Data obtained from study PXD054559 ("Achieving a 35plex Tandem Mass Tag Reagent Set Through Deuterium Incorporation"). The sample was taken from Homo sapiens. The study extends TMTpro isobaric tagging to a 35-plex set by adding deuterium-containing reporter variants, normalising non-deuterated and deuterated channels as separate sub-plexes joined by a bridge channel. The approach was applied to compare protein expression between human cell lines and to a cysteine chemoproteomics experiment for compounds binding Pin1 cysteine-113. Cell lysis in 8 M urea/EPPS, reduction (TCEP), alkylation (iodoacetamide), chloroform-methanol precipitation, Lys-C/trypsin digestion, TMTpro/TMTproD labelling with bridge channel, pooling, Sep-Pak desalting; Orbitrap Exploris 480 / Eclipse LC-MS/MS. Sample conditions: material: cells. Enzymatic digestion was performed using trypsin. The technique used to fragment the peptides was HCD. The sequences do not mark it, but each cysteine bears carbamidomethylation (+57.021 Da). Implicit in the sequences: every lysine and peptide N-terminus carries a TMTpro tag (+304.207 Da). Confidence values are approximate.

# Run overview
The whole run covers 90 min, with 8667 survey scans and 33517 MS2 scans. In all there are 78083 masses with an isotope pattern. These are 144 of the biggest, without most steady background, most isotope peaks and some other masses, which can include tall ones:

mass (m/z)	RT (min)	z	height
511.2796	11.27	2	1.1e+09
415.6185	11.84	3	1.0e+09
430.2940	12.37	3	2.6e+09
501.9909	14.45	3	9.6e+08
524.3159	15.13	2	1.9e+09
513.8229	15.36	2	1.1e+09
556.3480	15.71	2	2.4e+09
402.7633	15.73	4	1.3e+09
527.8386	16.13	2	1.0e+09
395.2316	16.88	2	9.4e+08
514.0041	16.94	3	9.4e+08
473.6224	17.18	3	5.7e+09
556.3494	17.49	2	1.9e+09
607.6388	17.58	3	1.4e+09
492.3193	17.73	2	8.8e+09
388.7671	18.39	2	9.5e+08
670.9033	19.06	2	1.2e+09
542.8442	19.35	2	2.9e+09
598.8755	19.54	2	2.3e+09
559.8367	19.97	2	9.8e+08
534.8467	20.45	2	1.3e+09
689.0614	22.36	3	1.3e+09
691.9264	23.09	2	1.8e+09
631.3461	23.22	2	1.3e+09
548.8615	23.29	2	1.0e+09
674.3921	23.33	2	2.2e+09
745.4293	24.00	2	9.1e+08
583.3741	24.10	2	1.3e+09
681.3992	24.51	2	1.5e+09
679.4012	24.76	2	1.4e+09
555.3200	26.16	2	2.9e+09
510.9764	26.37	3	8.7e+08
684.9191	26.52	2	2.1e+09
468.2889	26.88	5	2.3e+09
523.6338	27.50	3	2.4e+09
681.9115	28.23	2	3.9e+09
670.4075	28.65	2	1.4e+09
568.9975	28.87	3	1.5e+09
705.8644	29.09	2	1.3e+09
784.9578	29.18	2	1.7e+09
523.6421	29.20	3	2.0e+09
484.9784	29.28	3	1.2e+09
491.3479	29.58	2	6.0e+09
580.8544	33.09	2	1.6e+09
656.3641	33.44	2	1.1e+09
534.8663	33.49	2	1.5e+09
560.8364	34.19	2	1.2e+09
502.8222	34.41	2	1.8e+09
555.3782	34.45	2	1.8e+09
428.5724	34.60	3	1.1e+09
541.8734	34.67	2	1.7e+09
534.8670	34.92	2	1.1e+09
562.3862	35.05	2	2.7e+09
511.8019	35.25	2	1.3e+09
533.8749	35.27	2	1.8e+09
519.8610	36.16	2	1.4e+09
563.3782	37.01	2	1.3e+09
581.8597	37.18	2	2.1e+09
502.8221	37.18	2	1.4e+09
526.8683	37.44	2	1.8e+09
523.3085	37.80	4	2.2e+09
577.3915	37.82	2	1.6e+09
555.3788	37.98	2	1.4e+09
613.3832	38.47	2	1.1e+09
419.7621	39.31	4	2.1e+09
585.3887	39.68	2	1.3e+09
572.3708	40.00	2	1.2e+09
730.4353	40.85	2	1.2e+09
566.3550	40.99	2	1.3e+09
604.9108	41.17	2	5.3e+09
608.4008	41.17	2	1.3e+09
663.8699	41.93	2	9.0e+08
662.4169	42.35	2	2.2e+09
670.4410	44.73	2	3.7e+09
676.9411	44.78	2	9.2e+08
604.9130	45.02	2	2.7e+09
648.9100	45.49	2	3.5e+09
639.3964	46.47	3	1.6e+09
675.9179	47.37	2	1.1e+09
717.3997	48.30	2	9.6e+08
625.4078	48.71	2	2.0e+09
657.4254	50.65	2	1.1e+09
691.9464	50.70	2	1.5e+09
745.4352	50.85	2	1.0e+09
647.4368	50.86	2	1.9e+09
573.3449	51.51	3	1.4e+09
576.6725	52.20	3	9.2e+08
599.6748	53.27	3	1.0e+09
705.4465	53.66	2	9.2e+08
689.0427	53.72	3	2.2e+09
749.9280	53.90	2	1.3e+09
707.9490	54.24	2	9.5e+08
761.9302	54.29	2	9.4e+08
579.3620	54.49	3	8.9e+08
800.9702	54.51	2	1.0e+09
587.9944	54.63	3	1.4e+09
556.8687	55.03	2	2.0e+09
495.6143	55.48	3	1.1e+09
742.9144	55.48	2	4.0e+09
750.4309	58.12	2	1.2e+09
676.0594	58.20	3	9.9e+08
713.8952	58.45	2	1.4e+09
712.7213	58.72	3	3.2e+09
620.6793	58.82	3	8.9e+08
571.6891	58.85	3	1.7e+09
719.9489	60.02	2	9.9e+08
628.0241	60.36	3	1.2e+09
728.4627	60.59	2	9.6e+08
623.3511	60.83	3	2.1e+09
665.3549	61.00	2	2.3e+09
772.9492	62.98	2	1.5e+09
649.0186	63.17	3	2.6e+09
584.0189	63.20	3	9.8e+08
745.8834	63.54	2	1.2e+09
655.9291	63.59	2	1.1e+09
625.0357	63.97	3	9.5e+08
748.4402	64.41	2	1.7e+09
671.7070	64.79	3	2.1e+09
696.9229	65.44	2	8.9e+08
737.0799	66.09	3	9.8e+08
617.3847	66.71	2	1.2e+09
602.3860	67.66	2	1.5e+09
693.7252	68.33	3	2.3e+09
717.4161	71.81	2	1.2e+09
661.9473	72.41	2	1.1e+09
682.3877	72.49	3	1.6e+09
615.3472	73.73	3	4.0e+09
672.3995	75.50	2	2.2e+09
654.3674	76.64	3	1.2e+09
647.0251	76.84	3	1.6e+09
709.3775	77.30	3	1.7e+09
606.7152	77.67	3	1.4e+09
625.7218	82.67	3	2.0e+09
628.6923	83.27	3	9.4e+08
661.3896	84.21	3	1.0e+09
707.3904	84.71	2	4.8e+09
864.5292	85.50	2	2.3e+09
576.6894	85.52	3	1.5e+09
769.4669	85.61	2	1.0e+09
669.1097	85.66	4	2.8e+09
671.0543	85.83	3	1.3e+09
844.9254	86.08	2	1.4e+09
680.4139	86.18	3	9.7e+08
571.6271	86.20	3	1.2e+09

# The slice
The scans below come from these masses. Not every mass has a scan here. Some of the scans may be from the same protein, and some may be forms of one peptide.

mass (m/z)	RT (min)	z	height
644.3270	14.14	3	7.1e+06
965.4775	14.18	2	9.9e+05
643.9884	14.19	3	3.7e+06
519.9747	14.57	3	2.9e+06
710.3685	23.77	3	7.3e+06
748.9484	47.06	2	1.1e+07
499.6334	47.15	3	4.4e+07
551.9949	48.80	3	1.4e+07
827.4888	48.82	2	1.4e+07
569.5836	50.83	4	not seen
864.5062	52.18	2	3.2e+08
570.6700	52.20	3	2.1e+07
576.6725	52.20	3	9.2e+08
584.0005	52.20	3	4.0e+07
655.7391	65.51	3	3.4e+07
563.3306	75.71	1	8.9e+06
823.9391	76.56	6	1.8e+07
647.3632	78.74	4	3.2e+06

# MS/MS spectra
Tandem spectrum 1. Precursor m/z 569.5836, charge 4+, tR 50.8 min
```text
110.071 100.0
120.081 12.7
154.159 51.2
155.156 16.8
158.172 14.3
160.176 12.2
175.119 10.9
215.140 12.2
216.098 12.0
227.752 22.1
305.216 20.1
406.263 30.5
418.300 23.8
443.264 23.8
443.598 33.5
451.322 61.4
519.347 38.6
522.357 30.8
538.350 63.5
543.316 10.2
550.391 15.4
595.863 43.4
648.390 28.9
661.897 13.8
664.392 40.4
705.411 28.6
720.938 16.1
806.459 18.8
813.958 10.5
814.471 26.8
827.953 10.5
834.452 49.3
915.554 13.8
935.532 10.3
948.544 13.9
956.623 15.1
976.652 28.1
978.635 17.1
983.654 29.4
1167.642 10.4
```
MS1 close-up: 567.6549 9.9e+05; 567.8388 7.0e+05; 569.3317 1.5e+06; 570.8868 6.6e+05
Peak identities:
* 451.322 = y1
* 522.357 = y2
* 538.350 = y7²⁺
* 595.863 = y8²⁺
* 664.392 = y9²⁺
* 443.264 = y9³⁺
* 720.938 = y10²⁺
* 406.263 = b1
* 519.347 = b2
* 648.390 = b3
* 705.411 = b4
* 834.452 = b5
* 806.459 = a5
* 110.071 = H immonium
* 305.216 = whole tag
* 443.598 = y9³⁺ 13C
Leading candidate: TLEGELHDLRGQVAK at M+1 (very high, 99%)
From: Prelamin-A/C (LMNA, P02545)

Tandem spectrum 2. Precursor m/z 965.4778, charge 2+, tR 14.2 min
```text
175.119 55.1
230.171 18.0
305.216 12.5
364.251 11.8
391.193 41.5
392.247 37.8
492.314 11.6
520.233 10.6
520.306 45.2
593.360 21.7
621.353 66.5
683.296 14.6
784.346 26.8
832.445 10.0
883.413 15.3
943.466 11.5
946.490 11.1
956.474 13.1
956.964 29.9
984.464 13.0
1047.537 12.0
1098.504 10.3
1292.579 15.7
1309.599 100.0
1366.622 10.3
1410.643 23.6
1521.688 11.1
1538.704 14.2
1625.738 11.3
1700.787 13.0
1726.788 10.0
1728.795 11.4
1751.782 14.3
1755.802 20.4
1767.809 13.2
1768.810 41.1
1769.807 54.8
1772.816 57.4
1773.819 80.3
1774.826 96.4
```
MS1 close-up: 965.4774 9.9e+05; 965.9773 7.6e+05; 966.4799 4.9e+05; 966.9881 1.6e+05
Peak identities:
* 175.119 = y1
* 391.193 = y3
* 520.233 = y4
* 683.296 = y5
* 784.346 = y6
* 883.413 = y7
* 984.464 = y8
* 1098.504 = y9
* 1309.599 = y11
* 1410.643 = y12
* 1538.704 = y13
* 392.247 = b1
* 520.306 = b2
* 621.353 = b3
* 832.445 = b5
* 946.490 = b6
* 1047.537 = b7
* 1292.579 = y11-NH3
* 1521.688 = y13-NH3
* 364.251 = a1
* 492.314 = a2
* 593.360 = a3
* 956.474 = prec-H2O²⁺
* 956.964 = prec-NH3²⁺
* 305.216 = whole tag
Leading candidate: SQTPNNTVTYESER (very high, 99%)
From: E3 ubiquitin-protein ligase RLIM (RLIM, Q9NVW2)

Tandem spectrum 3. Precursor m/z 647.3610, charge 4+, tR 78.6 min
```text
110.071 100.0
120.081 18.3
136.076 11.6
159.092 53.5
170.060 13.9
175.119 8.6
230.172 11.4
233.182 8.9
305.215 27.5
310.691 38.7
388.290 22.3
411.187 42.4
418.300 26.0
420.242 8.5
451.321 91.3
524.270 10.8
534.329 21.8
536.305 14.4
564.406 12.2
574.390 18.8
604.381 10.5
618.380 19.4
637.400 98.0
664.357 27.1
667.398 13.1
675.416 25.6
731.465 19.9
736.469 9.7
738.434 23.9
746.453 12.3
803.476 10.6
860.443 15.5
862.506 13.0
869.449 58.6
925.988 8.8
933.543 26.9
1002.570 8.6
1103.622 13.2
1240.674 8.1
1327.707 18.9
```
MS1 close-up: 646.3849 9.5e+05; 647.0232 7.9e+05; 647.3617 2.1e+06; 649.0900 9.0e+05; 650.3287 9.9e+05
Peak identities:
* 451.321 = y1
* 637.400 = y2
* 736.469 = y3
* 418.300 = b1
* 604.381 = b2
* 675.416 = b3
* 746.453 = b4
* 803.476 = b5
* 1002.570 = b8
* 1103.622 = b9
* 1240.674 = b10
* 1327.707 = b11
* 664.357 = b11²⁺
* 869.449 = b15²⁺
* 925.988 = b16²⁺
* 310.691 = y2-NH3²⁺
* 860.443 = b15-H2O²⁺
* 411.187 = internal PPTD
* 524.270 = internal PPTDL
* 110.071 = H immonium
* 159.092 = W immonium
* 305.215 = whole tag
Leading candidate: IWAAGAGATHSPPTDLVWK (very high, 99%)
From: Prelamin-A/C (LMNA, P02545)

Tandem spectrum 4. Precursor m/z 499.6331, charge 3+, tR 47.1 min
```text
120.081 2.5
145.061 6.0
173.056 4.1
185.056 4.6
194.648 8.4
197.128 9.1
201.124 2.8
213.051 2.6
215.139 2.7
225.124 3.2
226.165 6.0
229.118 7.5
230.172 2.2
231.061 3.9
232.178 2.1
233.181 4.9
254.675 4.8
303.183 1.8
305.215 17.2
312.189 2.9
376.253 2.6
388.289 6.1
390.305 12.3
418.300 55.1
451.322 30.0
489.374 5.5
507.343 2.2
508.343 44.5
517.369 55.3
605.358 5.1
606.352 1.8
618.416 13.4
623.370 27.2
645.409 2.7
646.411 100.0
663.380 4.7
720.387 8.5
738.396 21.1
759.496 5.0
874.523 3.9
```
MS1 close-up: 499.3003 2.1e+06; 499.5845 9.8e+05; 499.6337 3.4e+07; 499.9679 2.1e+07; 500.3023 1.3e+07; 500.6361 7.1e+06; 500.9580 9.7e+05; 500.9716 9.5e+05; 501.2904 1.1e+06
Peak identities:
* 451.322 = y1
* 226.165 = y1²⁺
* 508.343 = y2
* 254.675 = y2²⁺
* 623.370 = y3
* 312.189 = y3²⁺
* 738.396 = y4
* 418.300 = b1
* 517.369 = b2
* 646.411 = b3
* 759.496 = b4
* 874.523 = b5
* 605.358 = y3-H2O
* 720.387 = y4-H2O
* 390.305 = a1
* 489.374 = a2
* 618.416 = a3
* 145.061 = internal N(+0.98)G-CO
* 173.056 = internal N(+0.98)G
* 201.124 = internal VE-CO
* 229.118 = internal VE
* 231.061 = internal DN(+0.98)
* 305.215 = whole tag
Leading candidate: LVEIDN(+0.98)GK (very high, 99%)
From: Prelamin-A/C (LMNA, P02545)

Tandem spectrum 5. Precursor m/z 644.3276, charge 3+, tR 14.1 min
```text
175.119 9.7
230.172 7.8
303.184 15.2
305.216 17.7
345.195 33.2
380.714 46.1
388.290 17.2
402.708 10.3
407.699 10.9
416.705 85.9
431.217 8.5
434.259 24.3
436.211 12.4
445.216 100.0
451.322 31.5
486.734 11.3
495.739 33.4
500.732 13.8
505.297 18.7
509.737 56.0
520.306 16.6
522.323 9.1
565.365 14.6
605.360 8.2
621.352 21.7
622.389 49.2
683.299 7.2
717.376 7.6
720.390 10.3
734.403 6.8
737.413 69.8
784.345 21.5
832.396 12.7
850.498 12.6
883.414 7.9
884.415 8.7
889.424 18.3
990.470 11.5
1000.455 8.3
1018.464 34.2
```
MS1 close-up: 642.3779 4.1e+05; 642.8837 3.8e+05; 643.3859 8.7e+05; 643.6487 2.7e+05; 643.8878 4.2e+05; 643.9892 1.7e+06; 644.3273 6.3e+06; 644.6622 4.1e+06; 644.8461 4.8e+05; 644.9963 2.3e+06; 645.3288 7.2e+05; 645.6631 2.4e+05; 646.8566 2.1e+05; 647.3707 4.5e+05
Peak identities:
* 175.119 = y1
* 683.299 = y5
* 784.345 = y6
* 883.414 = y7
* 520.306 = b2
* 621.352 = b3
* 305.216 = whole tag
* 884.415 = y7 13C
Leading candidate: SQTPNNTVTYESER at M+1 (moderate, 75%)
From: E3 ubiquitin-protein ligase RLIM (RLIM, Q9NVW2), if the peptide is right

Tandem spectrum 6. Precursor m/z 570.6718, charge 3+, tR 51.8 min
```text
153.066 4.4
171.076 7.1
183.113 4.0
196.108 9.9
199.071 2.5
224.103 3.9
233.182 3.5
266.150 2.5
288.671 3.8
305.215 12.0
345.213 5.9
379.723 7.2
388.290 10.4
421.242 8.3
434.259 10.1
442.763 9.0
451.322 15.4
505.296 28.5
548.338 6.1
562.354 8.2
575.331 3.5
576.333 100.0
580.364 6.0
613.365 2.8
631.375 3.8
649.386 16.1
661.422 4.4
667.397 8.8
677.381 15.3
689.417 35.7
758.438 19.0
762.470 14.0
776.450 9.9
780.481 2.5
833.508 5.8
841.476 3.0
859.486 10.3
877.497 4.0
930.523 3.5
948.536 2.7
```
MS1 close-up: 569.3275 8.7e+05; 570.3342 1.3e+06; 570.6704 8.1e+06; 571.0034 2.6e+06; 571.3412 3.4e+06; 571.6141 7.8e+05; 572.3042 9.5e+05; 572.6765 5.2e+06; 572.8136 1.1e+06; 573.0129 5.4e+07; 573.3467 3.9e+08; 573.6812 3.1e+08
Peak identities: -
Leading candidate: unidentified

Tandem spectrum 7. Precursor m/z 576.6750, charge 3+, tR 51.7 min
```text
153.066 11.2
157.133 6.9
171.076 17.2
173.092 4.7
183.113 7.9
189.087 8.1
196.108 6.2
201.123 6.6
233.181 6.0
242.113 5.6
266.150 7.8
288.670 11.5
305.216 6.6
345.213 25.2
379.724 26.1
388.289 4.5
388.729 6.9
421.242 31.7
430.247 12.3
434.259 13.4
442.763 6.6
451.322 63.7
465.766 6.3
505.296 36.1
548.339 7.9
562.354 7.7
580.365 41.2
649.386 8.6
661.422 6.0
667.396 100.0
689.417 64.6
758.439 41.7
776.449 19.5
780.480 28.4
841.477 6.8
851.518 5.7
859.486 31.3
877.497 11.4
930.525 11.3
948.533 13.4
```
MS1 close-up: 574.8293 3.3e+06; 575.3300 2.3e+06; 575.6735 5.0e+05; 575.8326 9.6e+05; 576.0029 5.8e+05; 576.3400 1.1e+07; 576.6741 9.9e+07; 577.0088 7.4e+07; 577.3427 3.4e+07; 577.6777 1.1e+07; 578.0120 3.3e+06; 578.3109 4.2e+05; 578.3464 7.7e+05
Peak identities:
* 451.322 = y1
* 580.365 = y2
* 667.396 = y3
* 780.480 = y4
* 851.518 = y5
* 434.259 = b1
* 505.296 = b2
* 689.417 = b4
* 776.449 = b5
* 877.497 = b6
* 948.533 = b7
* 562.354 = y2-H2O
* 649.386 = y3-H2O
* 758.439 = b5-H2O
* 859.486 = b6-H2O
* 930.525 = b7-H2O
* 548.339 = a3
* 661.422 = a4
* 171.076 = internal ST-H2O
* 173.092 = internal TA
* 183.113 = internal LS-H2O
* 189.087 = internal ST
* 201.123 = internal LS
* 305.216 = whole tag
Leading candidate: EAALSTALSEK (very high, 99%)
From: Prelamin-A/C (LMNA, P02545)

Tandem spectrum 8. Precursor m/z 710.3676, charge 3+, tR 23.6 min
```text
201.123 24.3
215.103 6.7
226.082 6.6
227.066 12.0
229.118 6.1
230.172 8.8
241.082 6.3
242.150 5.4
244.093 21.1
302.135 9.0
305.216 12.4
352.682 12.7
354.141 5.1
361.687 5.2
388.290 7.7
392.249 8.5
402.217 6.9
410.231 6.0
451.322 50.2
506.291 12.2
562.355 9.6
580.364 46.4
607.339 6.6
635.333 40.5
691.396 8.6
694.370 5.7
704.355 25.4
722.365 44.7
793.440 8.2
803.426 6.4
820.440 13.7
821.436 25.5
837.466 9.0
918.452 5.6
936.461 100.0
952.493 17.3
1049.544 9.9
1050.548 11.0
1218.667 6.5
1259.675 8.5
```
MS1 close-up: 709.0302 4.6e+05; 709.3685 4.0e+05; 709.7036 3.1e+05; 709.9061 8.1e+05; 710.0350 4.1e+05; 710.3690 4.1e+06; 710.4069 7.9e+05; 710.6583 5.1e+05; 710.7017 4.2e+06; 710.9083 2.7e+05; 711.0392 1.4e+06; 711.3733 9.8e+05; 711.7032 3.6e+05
Peak identities:
* 451.322 = y1
* 580.364 = y2
* 837.466 = y4
* 952.493 = y5
* 392.249 = b1
* 506.291 = b2
* 635.333 = b3
* 722.365 = b4
* 821.436 = b5
* 936.461 = b6
* 1049.544 = b7
* 562.355 = y2-H2O
* 691.396 = y3-H2O
* 820.440 = y4-NH3
* 410.231 = y4-H2O²⁺
* 803.426 = b5-H2O
* 918.452 = b6-H2O
* 607.339 = a3
* 694.370 = a4
* 793.440 = a5
* 201.123 = internal DI-CO
* 215.103 = internal VD
* 226.082 = internal NE-H2O
* 229.118 = internal DI
* 242.150 = internal IQ
* 244.093 = internal NE
* 302.135 = internal SVD
* 305.216 = whole tag
* 1050.548 = b7 13C
Leading candidate: SNESVDIQDQEEK (very high, 99%)
From: Telomere-associated protein RIF1 (RIF1, Q5UIP0)

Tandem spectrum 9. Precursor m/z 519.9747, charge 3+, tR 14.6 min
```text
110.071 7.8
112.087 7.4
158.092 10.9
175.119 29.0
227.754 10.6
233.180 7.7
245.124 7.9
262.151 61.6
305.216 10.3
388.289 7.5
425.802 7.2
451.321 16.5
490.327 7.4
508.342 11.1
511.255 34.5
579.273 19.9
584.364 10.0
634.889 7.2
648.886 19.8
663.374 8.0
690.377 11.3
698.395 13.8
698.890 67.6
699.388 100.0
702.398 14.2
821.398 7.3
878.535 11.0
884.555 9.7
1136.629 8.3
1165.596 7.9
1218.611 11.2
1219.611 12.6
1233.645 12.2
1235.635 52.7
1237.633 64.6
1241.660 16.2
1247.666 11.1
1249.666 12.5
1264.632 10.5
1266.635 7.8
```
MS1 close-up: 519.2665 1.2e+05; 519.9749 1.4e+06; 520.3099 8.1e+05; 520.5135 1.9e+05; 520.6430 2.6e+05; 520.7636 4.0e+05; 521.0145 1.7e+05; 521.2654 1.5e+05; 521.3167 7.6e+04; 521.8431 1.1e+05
Peak identities:
* 175.119 = y1
* 262.151 = y2
* 579.273 = y5
* 821.398 = y7
* 425.802 = b2²⁺
* 490.327 = b3²⁺
* 584.364 = b5²⁺
* 648.886 = b6²⁺
* 158.092 = y1-NH3
* 245.124 = y2-NH3
* 112.087 = R-NH3 immonium
* 305.216 = whole tag
Leading candidate: KLESTESR (very high, 99%)
From: Prelamin-A/C (LMNA, P02545)

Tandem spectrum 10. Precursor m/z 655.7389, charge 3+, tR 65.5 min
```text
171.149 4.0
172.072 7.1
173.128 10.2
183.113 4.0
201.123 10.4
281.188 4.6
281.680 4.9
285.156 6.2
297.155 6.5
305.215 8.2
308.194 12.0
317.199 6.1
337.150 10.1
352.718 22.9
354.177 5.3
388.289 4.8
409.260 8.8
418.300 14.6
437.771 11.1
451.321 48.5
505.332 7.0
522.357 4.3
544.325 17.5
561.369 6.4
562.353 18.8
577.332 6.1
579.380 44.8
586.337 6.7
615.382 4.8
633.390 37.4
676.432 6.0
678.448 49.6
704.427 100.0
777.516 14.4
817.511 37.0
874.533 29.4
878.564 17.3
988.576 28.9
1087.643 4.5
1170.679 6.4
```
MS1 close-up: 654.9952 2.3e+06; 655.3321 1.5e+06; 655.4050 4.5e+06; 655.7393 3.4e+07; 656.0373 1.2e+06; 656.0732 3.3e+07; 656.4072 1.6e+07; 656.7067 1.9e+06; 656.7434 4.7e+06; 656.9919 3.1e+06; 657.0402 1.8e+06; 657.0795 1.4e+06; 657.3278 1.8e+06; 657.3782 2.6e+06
Peak identities:
* 451.321 = y1
* 579.380 = y2
* 678.448 = y3
* 777.516 = y4
* 878.564 = y5
* 418.300 = b1
* 505.332 = b2
* 633.390 = b3
* 704.427 = b4
* 817.511 = b5
* 874.533 = b6
* 988.576 = b7
* 1087.643 = b8
* 561.369 = y2-H2O
* 562.353 = y2-NH3
* 281.680 = y2-NH3²⁺
* 615.382 = b3-H2O
* 1170.679 = b9-H2O
* 676.432 = a4
* 172.072 = internal GN
* 173.128 = internal VT-CO
* 183.113 = internal VT-H2O
* 201.123 = internal VT
* 285.156 = internal LGN
* 305.215 = whole tag
Leading candidate: LSQALGNVTVVQK (very high, 99%)
From: ATP-dependent (S)-NAD(P)H-hydrate dehydratase (NAXD, Q8IW45)

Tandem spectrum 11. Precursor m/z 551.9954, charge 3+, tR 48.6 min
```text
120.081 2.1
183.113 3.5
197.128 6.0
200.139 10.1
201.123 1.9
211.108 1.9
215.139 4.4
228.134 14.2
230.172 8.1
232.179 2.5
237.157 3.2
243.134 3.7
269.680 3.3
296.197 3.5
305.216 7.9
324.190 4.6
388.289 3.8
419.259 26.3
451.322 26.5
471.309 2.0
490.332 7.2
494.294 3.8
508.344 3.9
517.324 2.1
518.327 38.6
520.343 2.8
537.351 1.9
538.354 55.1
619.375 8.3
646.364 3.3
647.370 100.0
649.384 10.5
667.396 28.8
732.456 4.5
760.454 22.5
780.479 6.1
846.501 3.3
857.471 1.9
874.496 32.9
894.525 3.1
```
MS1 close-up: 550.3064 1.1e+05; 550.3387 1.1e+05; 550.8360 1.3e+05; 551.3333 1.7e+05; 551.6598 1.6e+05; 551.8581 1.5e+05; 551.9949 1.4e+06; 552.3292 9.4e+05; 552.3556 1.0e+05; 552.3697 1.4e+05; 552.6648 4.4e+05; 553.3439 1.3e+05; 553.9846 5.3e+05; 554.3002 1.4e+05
Peak identities:
* 451.322 = y1
* 538.354 = y2
* 269.680 = y2²⁺
* 667.396 = y3
* 780.479 = y4
* 894.525 = y5
* 419.259 = b1
* 518.327 = b2
* 647.370 = b3
* 760.454 = b4
* 874.496 = b5
* 520.343 = y2-H2O
* 649.384 = y3-H2O
* 857.471 = b5-NH3
* 490.332 = a2
* 619.375 = a3
* 732.456 = a4
* 846.501 = a5
* 200.139 = internal IN-CO
* 215.139 = internal EI-CO
* 228.134 = internal IN
* 243.134 = internal EI
* 305.216 = whole tag
Leading candidate: NVEINLESK (very high, 99%)
From: Telomere-associated protein RIF1 (RIF1, Q5UIP0)

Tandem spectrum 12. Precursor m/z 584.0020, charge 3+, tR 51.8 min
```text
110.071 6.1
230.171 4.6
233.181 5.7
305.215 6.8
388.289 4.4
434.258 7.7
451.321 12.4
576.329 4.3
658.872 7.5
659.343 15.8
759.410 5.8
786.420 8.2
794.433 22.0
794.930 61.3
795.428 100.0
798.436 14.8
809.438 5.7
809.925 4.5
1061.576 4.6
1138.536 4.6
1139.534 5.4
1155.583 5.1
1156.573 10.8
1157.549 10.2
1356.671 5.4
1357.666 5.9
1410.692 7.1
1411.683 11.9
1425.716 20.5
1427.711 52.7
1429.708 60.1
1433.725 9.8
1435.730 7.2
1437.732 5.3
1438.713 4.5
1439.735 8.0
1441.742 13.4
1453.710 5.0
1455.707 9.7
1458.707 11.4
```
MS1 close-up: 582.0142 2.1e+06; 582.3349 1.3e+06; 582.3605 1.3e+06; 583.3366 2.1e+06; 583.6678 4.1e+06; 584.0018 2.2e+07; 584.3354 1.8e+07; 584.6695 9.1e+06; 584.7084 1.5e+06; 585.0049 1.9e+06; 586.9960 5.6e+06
Peak identities:
* 451.321 = y1
* 1061.576 = y7
* 658.872 = y10²⁺
* 434.258 = b1
* 576.329 = b3
* 305.215 = whole tag
Leading candidate: EAALSTALSEK, carrying a sodium ion in place of a proton (+21.982 Da) at an undetermined site (very low, 25%)
From: Prelamin-A/C (LMNA, P02545), if the peptide is right

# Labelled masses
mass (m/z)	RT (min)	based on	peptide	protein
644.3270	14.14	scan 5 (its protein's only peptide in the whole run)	SQTPNNTVTYESER at M+1 (uncertain)	RLIM, if the peptide is right (rests on one peptide)
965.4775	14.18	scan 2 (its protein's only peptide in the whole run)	SQTPNNTVTYESER	RLIM (rests on one peptide)
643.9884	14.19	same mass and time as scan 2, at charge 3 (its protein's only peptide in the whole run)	SQTPNNTVTYESER	RLIM (rests on one peptide)
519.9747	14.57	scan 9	KLESTESR	LMNA
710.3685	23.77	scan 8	SNESVDIQDQEEK	RIF1
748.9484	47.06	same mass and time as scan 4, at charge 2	LVEIDN(+0.98)GK	LMNA
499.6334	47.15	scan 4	LVEIDN(+0.98)GK	LMNA
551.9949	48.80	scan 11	NVEINLESK	RIF1
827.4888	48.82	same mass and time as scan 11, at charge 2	NVEINLESK	RIF1
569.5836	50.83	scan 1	TLEGELHDLRGQVAK at M+1	LMNA
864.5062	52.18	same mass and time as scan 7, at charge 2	EAALSTALSEK	LMNA
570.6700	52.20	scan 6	unlabelled	-
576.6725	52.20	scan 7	EAALSTALSEK	LMNA
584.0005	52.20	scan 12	EAALSTALSEK, carrying a sodium ion in place of a proton (+21.982 Da) at an undetermined site (only a guess)	LMNA, if the peptide is right
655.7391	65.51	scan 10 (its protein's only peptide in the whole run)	LSQALGNVTVVQK	NAXD (rests on one peptide)
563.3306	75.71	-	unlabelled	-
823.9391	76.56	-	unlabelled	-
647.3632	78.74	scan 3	IWAAGAGATHSPPTDLVWK	LMNA

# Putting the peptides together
- Scans 1, 3, 4, 7 and 9: 5 peptides of Prelamin-A/C (LMNA, P02545). These scans cover residues 145-155, 157-171, 226-233, 420-427 and 497-515 of its 664 residues. Scan 12 may belong here too.
- Scans 8 and 11: 2 peptides of Telomere-associated protein RIF1 (RIF1, Q5UIP0). These scans cover residues 1377-1385 and 1576-1588 of its 2472 residues.